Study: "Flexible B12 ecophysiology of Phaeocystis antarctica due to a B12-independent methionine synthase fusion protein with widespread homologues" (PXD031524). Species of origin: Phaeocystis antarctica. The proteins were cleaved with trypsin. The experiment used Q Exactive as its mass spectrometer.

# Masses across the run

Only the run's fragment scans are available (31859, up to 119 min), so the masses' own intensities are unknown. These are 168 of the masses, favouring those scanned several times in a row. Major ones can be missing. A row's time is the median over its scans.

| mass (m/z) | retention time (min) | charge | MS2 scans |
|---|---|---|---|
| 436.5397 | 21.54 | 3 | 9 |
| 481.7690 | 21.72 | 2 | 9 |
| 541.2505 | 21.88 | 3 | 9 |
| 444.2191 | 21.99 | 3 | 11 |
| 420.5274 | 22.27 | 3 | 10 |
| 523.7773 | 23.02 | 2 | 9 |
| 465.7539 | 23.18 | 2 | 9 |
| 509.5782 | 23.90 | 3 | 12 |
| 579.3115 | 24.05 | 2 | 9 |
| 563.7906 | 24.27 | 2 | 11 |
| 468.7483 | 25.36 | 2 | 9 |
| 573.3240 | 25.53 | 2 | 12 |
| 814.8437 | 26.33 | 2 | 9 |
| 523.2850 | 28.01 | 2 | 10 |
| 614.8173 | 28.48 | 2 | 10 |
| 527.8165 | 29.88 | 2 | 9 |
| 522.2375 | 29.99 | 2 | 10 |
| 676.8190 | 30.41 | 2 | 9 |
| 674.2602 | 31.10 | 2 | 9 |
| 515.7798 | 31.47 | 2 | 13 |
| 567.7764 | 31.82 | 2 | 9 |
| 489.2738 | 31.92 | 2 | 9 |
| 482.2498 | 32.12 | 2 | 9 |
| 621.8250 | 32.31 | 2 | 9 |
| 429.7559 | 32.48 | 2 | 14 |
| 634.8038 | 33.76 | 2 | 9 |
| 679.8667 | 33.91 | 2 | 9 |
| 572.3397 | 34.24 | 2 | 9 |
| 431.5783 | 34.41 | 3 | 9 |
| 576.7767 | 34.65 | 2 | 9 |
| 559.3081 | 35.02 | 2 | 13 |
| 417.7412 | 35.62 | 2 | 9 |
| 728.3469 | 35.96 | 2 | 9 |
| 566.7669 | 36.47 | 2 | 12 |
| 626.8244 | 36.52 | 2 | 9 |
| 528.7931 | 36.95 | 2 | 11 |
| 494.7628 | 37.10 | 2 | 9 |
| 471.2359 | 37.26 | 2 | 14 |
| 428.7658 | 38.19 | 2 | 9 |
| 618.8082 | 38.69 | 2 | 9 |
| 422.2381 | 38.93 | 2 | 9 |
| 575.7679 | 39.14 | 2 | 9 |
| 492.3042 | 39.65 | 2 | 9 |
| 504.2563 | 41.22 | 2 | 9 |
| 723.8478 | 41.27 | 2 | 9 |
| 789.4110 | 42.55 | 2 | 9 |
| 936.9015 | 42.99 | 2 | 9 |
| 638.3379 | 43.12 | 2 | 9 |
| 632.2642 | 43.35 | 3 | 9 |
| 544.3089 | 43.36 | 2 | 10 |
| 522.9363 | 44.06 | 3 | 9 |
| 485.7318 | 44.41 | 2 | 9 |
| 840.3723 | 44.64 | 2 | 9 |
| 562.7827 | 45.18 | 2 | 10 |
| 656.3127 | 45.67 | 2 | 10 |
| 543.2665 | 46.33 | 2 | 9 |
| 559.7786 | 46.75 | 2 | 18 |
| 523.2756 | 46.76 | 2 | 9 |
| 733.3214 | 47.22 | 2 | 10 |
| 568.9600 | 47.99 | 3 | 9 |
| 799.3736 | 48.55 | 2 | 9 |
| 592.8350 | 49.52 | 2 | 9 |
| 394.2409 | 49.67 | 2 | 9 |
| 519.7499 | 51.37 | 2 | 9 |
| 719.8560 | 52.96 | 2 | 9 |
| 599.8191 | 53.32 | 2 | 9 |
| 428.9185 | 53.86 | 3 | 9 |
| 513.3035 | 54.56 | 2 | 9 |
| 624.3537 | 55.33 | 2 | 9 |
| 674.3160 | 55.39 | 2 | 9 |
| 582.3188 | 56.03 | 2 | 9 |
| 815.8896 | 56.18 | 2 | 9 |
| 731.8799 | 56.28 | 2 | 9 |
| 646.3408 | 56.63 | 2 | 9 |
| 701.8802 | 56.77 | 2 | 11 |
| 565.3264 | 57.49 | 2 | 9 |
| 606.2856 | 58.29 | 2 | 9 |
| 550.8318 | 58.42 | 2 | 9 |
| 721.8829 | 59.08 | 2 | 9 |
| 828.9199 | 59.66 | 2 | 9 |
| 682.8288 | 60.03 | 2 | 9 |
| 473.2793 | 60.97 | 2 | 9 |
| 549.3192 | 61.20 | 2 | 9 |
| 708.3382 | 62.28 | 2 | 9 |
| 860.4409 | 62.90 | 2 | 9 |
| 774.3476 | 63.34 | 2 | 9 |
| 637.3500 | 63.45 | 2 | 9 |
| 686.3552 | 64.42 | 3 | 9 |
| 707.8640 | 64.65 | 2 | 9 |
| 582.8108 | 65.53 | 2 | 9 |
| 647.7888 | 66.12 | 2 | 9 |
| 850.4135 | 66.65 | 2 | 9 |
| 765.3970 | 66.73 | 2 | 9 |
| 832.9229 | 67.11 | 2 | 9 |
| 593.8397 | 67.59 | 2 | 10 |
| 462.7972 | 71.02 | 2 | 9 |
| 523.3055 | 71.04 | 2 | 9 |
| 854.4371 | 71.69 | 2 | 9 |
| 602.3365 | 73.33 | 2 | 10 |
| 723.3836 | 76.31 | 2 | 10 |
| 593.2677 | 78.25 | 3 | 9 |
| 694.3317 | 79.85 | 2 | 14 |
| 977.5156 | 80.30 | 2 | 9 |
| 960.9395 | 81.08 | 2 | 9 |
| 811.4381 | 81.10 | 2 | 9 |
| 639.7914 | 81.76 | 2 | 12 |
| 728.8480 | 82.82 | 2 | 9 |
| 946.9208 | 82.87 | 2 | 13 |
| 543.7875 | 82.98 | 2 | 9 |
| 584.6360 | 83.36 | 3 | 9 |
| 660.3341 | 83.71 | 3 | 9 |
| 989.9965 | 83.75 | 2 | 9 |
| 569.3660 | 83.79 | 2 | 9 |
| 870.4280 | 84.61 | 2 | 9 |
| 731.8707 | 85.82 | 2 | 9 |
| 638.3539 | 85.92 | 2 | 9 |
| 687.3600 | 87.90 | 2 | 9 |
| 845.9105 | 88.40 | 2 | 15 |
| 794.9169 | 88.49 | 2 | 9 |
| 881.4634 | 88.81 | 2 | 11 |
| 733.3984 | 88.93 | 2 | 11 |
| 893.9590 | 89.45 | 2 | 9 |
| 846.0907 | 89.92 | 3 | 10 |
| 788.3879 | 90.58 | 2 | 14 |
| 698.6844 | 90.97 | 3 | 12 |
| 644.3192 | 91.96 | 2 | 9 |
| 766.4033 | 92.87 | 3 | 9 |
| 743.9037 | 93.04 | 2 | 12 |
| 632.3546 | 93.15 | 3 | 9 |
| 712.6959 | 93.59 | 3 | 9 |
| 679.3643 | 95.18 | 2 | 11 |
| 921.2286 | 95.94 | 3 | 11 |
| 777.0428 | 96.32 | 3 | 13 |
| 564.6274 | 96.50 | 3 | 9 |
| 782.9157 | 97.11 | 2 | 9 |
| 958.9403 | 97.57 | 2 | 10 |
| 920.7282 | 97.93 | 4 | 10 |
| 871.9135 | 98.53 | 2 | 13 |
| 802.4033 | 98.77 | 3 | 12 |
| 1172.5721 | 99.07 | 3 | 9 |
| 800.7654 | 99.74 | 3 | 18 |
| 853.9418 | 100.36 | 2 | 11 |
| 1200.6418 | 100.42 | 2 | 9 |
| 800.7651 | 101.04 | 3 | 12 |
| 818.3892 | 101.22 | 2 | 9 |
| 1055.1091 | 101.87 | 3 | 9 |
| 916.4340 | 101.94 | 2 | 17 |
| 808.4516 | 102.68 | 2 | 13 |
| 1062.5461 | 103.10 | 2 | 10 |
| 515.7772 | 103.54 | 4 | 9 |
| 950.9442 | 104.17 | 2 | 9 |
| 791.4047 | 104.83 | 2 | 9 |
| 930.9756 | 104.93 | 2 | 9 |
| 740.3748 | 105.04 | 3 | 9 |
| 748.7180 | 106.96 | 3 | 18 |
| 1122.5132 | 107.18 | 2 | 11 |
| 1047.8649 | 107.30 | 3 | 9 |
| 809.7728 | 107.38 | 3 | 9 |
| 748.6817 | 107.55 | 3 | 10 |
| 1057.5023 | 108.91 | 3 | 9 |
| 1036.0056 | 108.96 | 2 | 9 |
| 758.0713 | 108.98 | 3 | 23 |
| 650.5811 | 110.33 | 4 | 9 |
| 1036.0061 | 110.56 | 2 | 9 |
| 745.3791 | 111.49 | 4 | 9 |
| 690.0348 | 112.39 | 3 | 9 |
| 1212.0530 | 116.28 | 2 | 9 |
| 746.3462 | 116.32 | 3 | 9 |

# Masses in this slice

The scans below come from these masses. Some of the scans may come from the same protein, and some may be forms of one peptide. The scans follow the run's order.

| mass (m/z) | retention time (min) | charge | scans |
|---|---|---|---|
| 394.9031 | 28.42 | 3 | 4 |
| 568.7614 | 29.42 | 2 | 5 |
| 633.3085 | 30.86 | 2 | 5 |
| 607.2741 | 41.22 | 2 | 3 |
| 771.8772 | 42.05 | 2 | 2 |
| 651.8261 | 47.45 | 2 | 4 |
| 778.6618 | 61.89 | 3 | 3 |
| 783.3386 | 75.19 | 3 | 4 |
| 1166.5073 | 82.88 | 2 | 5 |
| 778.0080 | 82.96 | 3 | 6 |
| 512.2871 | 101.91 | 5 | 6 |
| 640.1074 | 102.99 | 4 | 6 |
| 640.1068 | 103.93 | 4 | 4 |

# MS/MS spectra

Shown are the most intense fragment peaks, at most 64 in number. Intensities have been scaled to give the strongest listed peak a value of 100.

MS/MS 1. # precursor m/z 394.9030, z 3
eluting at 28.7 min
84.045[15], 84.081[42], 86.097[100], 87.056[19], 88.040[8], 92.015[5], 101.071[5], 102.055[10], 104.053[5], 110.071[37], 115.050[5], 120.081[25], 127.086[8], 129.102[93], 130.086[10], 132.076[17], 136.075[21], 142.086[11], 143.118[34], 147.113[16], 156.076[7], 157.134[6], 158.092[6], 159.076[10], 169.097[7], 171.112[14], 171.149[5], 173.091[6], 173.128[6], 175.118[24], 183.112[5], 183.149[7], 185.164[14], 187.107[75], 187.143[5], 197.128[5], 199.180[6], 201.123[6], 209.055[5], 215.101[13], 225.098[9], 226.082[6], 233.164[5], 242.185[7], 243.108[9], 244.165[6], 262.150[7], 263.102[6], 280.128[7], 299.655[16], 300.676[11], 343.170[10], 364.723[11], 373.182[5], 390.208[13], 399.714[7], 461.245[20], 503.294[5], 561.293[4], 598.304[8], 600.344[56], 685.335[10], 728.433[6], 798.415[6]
Fragment matches: imm Q-NH3 = 84.05; imm K-NH3 = 84.08; imm L/I = 86.10; a1 = 87.06; imm Q = 101.07; y1-NH3 = 158.09; y1 = 175.12; b2-H2O = 225.10; b2-NH3 = 226.08; b2 = 243.11; y2 = 262.15; y5++ = 300.68; y6++ = 364.72; y3-NH3 = 373.18; y3 = 390.21; y4 = 503.29; y5 = 600.34; y6 = 728.43
Proposed sequence: NQVLKPIQSR (prob. 0.99)
Protein: ATP synthase F0 subunit 4 (atp4, G9FIR3)

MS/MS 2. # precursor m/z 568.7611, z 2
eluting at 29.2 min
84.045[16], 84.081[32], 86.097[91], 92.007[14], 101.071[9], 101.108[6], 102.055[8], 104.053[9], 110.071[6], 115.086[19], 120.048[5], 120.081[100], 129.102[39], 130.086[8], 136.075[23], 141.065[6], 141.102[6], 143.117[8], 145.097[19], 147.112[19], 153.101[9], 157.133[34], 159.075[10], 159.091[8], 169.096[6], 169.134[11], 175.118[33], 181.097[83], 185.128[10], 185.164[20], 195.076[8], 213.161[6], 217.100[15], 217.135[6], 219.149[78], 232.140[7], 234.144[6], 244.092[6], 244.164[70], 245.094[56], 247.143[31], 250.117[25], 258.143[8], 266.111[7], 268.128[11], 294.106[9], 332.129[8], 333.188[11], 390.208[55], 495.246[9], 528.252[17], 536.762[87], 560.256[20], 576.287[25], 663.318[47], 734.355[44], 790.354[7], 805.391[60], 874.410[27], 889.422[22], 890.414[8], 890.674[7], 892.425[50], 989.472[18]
Fragment matches: imm M = 104.05; a1 = 120.05; imm W = 159.09; y1 = 175.12; b2-CH4SO = 181.10; a2 = 217.10; y2 = 232.14; b2 = 245.09; b3-CH4SO = 268.13; b3 = 332.13; y3 = 333.19; y4 = 390.21; y10++ = 495.25; precursor-CH4SO++ = 536.76; y5 = 576.29; y6 = 663.32; y7 = 734.36; y8 = 805.39; y9-H2O = 874.41; y9 = 892.43; y10 = 989.47
Proposed sequence: M[+15.9949]PSAASWGTGR (prob. 0.99)
Protein: Large ribosomal subunit protein uL4 C-terminal domain-containing protein (PANT1444_LOCUS7470, A0A7S0EDW9)

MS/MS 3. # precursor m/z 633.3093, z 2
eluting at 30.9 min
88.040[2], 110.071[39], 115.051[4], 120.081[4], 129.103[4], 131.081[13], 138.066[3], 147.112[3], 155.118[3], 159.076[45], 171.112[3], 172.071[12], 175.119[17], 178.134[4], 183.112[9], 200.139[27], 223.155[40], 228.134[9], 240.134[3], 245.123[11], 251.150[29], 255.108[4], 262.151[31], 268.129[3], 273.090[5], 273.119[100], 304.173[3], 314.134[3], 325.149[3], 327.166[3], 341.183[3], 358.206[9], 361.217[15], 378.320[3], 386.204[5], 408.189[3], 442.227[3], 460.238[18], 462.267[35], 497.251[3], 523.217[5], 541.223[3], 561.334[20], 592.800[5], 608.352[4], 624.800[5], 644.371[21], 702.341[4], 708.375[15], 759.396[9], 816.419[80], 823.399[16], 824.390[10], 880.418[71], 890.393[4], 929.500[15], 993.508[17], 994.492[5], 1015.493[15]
Fragment matches: imm D = 88.04; a2 = 131.08; b2 = 159.08; LG internal = 171.11; GN internal = 172.07; y1 = 175.12; NL-CO internal = 200.14; NL internal = 228.13; a3 = 245.12; b3-H2O = 255.11; y2 = 262.15; b3 = 273.12; a4 = 358.21; y3 = 361.22; b4 = 386.20; y4 = 462.27; y9++ = 497.25; b6-NH3 = 541.22; y5 = 561.33; precursor-NH3++ = 624.80; y6-CH4SO = 644.37; y6 = 708.38; y7-CH4SO = 759.40; y8-CH4SO = 816.42; y7 = 823.40; y8 = 880.42; y9-CH4SO = 929.50; y9 = 993.51
Proposed sequence: TGNLGDM[+15.9949]VTVSR (prob. 0.99)
Protein: Large ribosomal subunit protein eL22 (PANT1444_LOCUS1430, A0A7S0E0Z6)

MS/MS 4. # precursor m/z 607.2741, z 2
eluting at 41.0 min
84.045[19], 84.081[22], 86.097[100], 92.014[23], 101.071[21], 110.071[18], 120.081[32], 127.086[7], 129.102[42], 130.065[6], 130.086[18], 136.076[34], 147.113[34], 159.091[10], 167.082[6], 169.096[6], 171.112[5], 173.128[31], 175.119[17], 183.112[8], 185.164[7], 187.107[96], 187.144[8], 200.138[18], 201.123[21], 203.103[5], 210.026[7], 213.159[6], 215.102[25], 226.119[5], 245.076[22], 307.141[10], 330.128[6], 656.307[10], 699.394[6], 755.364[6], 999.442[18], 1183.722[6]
Fragment matches: imm E-H2O = 84.05; imm K-NH3 = 84.08; imm F = 120.08; y1-H2O = 129.10; y1-NH3 = 130.09; y1 = 147.11; a2 = 187.11; b2 = 215.10; y2 = 307.14; b3 = 330.13; y5 = 656.31; y6 = 755.36; y8 = 999.44
Proposed sequence: DVDEVTTFC[+57.0215]K (prob. 0.99)
Protein: PCI domain-containing protein (PANT1444_LOCUS17592, A0A7S0HX07)

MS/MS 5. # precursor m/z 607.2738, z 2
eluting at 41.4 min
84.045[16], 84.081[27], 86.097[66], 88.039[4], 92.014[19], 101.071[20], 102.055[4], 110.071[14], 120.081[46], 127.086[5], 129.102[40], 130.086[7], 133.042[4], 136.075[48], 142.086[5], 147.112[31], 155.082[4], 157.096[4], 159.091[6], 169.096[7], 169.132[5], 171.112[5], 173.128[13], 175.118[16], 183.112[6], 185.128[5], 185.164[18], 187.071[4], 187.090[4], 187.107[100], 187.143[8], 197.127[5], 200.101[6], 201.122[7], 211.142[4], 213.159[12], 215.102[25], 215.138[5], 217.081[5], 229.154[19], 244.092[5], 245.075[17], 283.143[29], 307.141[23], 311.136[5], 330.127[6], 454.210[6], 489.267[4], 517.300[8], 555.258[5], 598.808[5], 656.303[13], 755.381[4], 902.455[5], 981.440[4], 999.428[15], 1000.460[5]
The same precursor as scan 4 and at about the same time. The peaks in common include that scan's b2, b3, y1, y2, y5, y6 and y8.
Fragment matches: imm E-H2O = 84.05; imm K-NH3 = 84.08; a1 = 88.04; imm E = 102.06; imm F = 120.08; y1-H2O = 129.10; y1-NH3 = 130.09; imm C(cam) = 133.04; y1 = 147.11; a2 = 187.11; b2 = 215.10; y2 = 307.14; b3 = 330.13; y3 = 454.21; y4 = 555.26; y5 = 656.30; y6 = 755.38; y8-H2O = 981.44; y8 = 999.43
Proposed sequence: DVDEVTTFC[+57.0215]K (prob. 0.99)
Protein: PCI domain-containing protein (PANT1444_LOCUS17592, A0A7S0HX07)

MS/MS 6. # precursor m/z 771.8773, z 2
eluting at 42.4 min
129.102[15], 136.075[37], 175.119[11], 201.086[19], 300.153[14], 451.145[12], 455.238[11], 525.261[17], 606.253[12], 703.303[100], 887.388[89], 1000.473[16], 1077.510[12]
Fragment matches: y1-H2O = 129.10; b2 = 201.09; b3 = 300.15; b6-H2O = 525.26; y5 = 606.25; y6 = 703.30; y8 = 887.39; y9 = 1000.47
Proposed sequence: AEVATALPSPPC[+57.0215]SDK (prob. 0.90)
Protein: Tryptophan synthase beta chain-like PALP domain-containing protein (PANT1444_LOCUS11588, A0A7S0EPT2)

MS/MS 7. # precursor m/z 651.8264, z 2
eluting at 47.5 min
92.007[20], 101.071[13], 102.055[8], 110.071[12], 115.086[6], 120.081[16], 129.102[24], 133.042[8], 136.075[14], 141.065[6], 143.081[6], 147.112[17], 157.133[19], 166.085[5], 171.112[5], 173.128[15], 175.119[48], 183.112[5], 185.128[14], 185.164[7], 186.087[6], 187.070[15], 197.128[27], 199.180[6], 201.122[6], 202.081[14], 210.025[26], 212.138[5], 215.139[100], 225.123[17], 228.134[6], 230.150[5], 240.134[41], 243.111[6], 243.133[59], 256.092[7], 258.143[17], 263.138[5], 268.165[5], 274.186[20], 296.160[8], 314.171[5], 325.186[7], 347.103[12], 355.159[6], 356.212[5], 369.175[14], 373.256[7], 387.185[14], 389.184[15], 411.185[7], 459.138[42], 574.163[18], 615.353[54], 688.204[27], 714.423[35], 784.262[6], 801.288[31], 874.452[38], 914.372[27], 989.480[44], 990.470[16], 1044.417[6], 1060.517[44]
Fragment matches: imm Q = 101.07; a1 = 102.06; imm C(cam) = 133.04; LA-CO internal = 157.13; y1 = 175.12; LA internal = 185.13; AD internal = 187.07; a2 = 215.14; b2-H2O = 225.12; QV internal = 228.13; b2 = 243.13; y2 = 274.19; b3-H2O = 296.16; b3 = 314.17; ADC[+57.0215] internal = 347.10; y3 = 373.26; b4-H2O = 411.19; y5 = 615.35; y6 = 714.42; y7 = 874.45; y8 = 989.48; y9 = 1060.52
Proposed sequence: ELADC[+57.0215]VNQVVR (prob. 0.99)
Protein: Tryptophan synthase beta chain-like PALP domain-containing protein (PANT1444_LOCUS11588, A0A7S0EPT2)

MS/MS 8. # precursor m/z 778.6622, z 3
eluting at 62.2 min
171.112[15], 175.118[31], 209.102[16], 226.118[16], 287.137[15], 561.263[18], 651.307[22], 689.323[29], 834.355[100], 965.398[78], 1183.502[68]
Fragment matches: b2 = 171.11; y1 = 175.12; y2-NH3 = 287.14; y4 = 561.26; b6 = 651.31; y5 = 689.32; y7 = 965.40; b12 = 1183.50
Proposed sequence: IGEVHDGGATMDWM[+15.9949]EQEQER (prob. 0.90)
Protein: Tr-type G domain-containing protein (PANT1444_LOCUS1542, A0A7S0E1V7)

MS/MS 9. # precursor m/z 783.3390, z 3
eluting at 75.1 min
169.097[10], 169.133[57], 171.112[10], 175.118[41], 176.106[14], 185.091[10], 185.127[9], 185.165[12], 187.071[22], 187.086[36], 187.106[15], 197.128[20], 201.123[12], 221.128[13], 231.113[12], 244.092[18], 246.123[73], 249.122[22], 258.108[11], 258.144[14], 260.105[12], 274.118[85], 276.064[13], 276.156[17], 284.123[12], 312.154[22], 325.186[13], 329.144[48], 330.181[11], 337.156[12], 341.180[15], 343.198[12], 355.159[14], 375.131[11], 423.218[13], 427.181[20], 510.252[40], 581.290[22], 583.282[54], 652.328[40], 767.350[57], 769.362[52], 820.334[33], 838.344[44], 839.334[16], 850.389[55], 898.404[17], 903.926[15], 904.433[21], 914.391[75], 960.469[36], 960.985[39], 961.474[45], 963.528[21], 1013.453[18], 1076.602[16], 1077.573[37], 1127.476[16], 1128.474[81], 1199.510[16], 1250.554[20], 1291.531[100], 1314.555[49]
Fragment matches: a2 = 221.13; b2-H2O = 231.11; b2 = 249.12; DAA internal = 258.11; y2-H2O = 258.14; y2 = 276.16; PVD internal = 312.15; QPV internal = 325.19; b3-H2O = 330.18; VDC[+57.0215] internal = 375.13; y3 = 423.22; PVDD internal = 427.18; y4 = 510.25; y5 = 581.29; y6 = 652.33; y7 = 767.35; b7-H2O = 820.33; b7 = 838.34; y8-CH4SO = 850.39; y8 = 914.39; y11 = 1199.51; y12-CH4SO = 1250.55; y12 = 1314.56
Proposed sequence: FTVDC[+57.0215]SQPVDDGIM[+15.9949]DAASFEK (prob. 0.99)
Protein: Large ribosomal subunit protein eL22 (PANT1444_LOCUS1430, A0A7S0E0Z6)

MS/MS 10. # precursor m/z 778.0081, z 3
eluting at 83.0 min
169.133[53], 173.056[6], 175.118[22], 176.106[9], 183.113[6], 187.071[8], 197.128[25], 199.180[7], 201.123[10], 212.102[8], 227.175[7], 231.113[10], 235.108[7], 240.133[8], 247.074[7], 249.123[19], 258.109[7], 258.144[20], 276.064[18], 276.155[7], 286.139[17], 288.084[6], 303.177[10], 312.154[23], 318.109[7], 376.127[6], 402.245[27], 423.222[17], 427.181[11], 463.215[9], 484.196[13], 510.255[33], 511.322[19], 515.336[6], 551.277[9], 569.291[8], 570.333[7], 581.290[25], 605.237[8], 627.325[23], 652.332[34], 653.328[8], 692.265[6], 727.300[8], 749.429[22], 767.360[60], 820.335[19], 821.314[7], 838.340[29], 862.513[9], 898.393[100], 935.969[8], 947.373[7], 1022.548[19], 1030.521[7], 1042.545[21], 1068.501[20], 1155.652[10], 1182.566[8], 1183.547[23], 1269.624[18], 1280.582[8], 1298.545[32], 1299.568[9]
Compared with scan 9, the neutral mass is about 15.99 Da lighter. The peaks in common include that scan's b2, b7, y2, y3, y4, y5, y6 and y7. Shifted by that mass: scan 9's y8 to 898.39, y12 to 1298.55.
Fragment matches: PV-CO internal = 169.13; DG internal = 173.06; TV-H2O internal = 183.11; DA internal = 187.07; PV internal = 197.13; TV internal = 201.12; b2-H2O = 231.11; SF internal = 235.11; MD internal = 247.07; b2 = 249.12; DAA internal = 258.11; y2-H2O = 258.14; DC[+57.0215] internal = 276.06; y2 = 276.16; DGI internal = 286.14; DDG internal = 288.08; PVD internal = 312.15; MDA internal = 318.11; C[+57.0215]SQ internal = 376.13; y3 = 423.22; PVDD internal = 427.18; b4 = 463.22; y4 = 510.26; y5 = 581.29; b5-H2O = 605.24; y6 = 652.33; b6-H2O = 692.27; y7 = 767.36; b7-H2O = 820.34; b7-NH3 = 821.31; b7 = 838.34; y8 = 898.39; y10 = 1068.50; y11 = 1183.55; y12 = 1298.55
Proposed sequence: FTVDC[+57.0215]SQPVDDGIMDAASFEK (prob. 0.99)
Protein: Large ribosomal subunit protein eL22 (PANT1444_LOCUS1430, A0A7S0E0Z6)

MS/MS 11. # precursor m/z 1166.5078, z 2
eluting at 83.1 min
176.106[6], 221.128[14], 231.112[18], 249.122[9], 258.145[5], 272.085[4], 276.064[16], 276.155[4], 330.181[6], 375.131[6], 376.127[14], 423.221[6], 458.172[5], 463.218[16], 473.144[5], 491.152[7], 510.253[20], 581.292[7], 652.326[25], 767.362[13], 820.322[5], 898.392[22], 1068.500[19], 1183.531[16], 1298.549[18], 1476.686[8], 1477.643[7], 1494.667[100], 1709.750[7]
Same neutral mass as scan 10, at another charge and at about the same time. The peaks in common include that scan's y4, y5, y6, y7, y8, y10, y11 and y12.
Fragment matches: a2 = 221.13; b2-H2O = 231.11; b2 = 249.12; y2-H2O = 258.15; DC[+57.0215] internal = 276.06; y2 = 276.16; b3-H2O = 330.18; VDC[+57.0215] internal = 375.13; C[+57.0215]SQ internal = 376.13; y3 = 423.22; b4 = 463.22; DC[+57.0215]SQ internal = 491.15; y4 = 510.25; y5 = 581.29; y6 = 652.33; y7 = 767.36; b7-H2O = 820.32; y8 = 898.39; y10 = 1068.50; y11 = 1183.53; y12 = 1298.55; y14-NH3 = 1477.64; y14 = 1494.67; y16 = 1709.75
Proposed sequence: FTVDC[+57.0215]SQPVDDGIMDAASFEK (prob. 0.99)
Protein: Large ribosomal subunit protein eL22 (PANT1444_LOCUS1430, A0A7S0E0Z6)

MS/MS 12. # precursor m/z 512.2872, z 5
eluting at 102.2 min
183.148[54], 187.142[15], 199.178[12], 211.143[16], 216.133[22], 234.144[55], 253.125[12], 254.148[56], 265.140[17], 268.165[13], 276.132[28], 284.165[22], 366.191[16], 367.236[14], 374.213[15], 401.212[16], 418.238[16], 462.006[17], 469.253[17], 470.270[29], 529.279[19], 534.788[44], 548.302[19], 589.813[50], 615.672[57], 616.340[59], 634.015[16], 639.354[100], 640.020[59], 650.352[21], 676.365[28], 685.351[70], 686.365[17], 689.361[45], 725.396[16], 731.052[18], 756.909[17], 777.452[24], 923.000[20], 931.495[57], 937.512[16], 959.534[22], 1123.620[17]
Fragment matches: a2 = 183.15; b2 = 211.14; y2-H2O = 216.13; y2 = 234.14; PGV internal = 254.15; b3 = 268.17; FQ internal = 276.13; b4 = 367.24; PGVFQ internal = 529.28; y9++ = 534.79; y5 = 548.30; y16+++ = 615.67; y17+++ = 639.35; y6 = 685.35; y19+++ = 731.05; y16++ = 923.00; y8 = 931.50
Proposed sequence: LPGVFQAPIRPDVVHFVHTNVSK (prob. 0.90)
Protein: Large ribosomal subunit protein uL4 C-terminal domain-containing protein (PANT1444_LOCUS7470, A0A7S0EDW9)

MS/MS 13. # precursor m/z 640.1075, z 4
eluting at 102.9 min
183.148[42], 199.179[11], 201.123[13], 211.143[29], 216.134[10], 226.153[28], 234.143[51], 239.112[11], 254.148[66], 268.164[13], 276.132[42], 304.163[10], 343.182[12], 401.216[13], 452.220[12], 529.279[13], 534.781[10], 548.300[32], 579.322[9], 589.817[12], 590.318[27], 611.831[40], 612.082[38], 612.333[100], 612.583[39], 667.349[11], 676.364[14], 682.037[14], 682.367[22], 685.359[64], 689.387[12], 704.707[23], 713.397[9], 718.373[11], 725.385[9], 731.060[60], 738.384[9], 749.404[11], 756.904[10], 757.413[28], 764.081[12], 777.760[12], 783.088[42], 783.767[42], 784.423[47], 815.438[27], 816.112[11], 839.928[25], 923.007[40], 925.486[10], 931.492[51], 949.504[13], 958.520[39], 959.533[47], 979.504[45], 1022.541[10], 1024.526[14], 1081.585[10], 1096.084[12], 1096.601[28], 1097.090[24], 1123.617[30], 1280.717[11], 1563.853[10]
Same neutral mass as scan 12, at another charge. The peaks in common include that scan's b3, y2, y5, y6, y8, y9++, y16++ and y19+++.
Fragment matches: a2 = 183.15; b2 = 211.14; y2-H2O = 216.13; y2 = 234.14; HT internal = 239.11; PGV internal = 254.15; b3 = 268.16; FQ internal = 276.13; GVF internal = 304.16; y6++ = 343.18; PGVF internal = 401.22; VHTN internal = 452.22; y9++ = 534.78; y5 = 548.30; PIRPD internal = 579.32; y22++++ = 611.83; y22++++ iso1 = 612.08; y22++++ iso2 = 612.33; y22++++ iso3 = 612.58; y6-H2O = 667.35; y18+++ = 682.04; y18+++ iso1 = 682.37; y6 = 685.36; b7 = 713.40; y19+++ = 731.06; y20+++ = 764.08; y21+++ = 783.09; y7 = 784.42; y22+++ = 815.44; y16++ = 923.01; y8 = 931.49; y17++ = 958.52; y18++ = 1022.54; y19++ = 1096.08
Proposed sequence: LPGVFQAPIRPDVVHFVHTNVSK (prob. 0.99)
Protein: Large ribosomal subunit protein uL4 C-terminal domain-containing protein (PANT1444_LOCUS7470, A0A7S0EDW9)

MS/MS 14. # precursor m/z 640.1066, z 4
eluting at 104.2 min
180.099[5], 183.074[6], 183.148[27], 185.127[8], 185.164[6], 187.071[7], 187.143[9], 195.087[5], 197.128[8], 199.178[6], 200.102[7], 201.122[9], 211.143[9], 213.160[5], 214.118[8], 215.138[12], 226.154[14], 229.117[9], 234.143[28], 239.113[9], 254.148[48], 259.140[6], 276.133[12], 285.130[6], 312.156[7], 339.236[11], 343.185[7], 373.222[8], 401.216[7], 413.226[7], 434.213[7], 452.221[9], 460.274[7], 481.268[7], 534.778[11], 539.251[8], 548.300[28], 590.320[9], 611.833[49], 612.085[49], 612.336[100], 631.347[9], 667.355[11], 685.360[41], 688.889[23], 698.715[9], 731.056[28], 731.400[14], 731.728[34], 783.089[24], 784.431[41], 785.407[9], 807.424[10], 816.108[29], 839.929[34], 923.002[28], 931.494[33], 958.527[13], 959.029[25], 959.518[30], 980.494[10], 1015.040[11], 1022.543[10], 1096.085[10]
Same neutral mass as scan 12, in a different charge state, but 2 min later. Recurring here: scan 12's b2, y2, y5, y6, y8, y9++, y16++ and y19+++.
Fragment matches: a2 = 183.15; b2 = 211.14; y2 = 234.14; PGV internal = 254.15; PDV internal = 312.16; y6++ = 343.19; PGVF internal = 401.22; VHTN internal = 452.22; y9++ = 534.78; y5 = 548.30; y22++++ = 611.83; y22++++ iso1 = 612.09; y22++++ iso2 = 612.34; y6-H2O = 667.36; y6 = 685.36; y19+++ = 731.06; y21+++ = 783.09; y7 = 784.43; y16++ = 923.00; y8 = 931.49; y17++ = 958.53; y17++ iso1 = 959.03; y18++ = 1022.54; y19++ = 1096.09
Proposed sequence: LPGVFQAPIRPDVVHFVHTNVSK (prob. 0.99)
Protein: Large ribosomal subunit protein uL4 C-terminal domain-containing protein (PANT1444_LOCUS7470, A0A7S0EDW9)

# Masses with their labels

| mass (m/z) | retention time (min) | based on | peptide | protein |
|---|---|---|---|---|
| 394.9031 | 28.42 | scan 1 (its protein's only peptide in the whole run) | NQVLKPIQSR | atp4 (rests on one peptide) |
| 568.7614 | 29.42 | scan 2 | M[+15.9949]PSAASWGTGR | Large ribosomal subunit protein uL4 C-terminal domain-containing protein (A0A7S0EDW9) |
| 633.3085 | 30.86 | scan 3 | TGNLGDM[+15.9949]VTVSR | Large ribosomal subunit protein eL22 (A0A7S0E0Z6) |
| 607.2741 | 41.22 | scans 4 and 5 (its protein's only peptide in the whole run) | DVDEVTTFC[+57.0215]K | PCI domain-containing protein (A0A7S0HX07) (rests on one peptide) |
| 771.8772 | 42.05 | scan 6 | AEVATALPSPPC[+57.0215]SDK | Tryptophan synthase beta chain-like PALP domain-containing protein (A0A7S0EPT2) |
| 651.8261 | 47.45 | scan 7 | ELADC[+57.0215]VNQVVR | Tryptophan synthase beta chain-like PALP domain-containing protein (A0A7S0EPT2) |
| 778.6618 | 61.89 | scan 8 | IGEVHDGGATMDWM[+15.9949]EQEQER | Tr-type G domain-containing protein (A0A7S0E1V7) |
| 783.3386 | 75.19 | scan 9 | FTVDC[+57.0215]SQPVDDGIM[+15.9949]DAASFEK | Large ribosomal subunit protein eL22 (A0A7S0E0Z6) |
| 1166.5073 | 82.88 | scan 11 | FTVDC[+57.0215]SQPVDDGIMDAASFEK | Large ribosomal subunit protein eL22 (A0A7S0E0Z6) |
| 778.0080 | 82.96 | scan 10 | FTVDC[+57.0215]SQPVDDGIMDAASFEK | Large ribosomal subunit protein eL22 (A0A7S0E0Z6) |
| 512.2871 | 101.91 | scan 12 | LPGVFQAPIRPDVVHFVHTNVSK | Large ribosomal subunit protein uL4 C-terminal domain-containing protein (A0A7S0EDW9) |
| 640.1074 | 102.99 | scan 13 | LPGVFQAPIRPDVVHFVHTNVSK | Large ribosomal subunit protein uL4 C-terminal domain-containing protein (A0A7S0EDW9) |
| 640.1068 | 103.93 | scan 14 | LPGVFQAPIRPDVVHFVHTNVSK | Large ribosomal subunit protein uL4 C-terminal domain-containing protein (A0A7S0EDW9) |

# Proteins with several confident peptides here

- Scans 2, 12, 13 and 14: 2 peptides of Large ribosomal subunit protein uL4 C-terminal domain-containing protein (PANT1444_LOCUS7470, A0A7S0EDW9). These scans cover residues 22-44 and 59-69 of its 387 residues.
- Scans 3, 9, 10 and 11: 2 peptides of Large ribosomal subunit protein eL22 (PANT1444_LOCUS1430, A0A7S0E0Z6). These scans cover residues 18-38 and 50-61 of its 123 residues.
- Scans 6 and 7: 2 peptides of Tryptophan synthase beta chain-like PALP domain-containing protein (PANT1444_LOCUS11588, A0A7S0EPT2). These scans cover residues 21-31 and 379-393 of its 406 residues.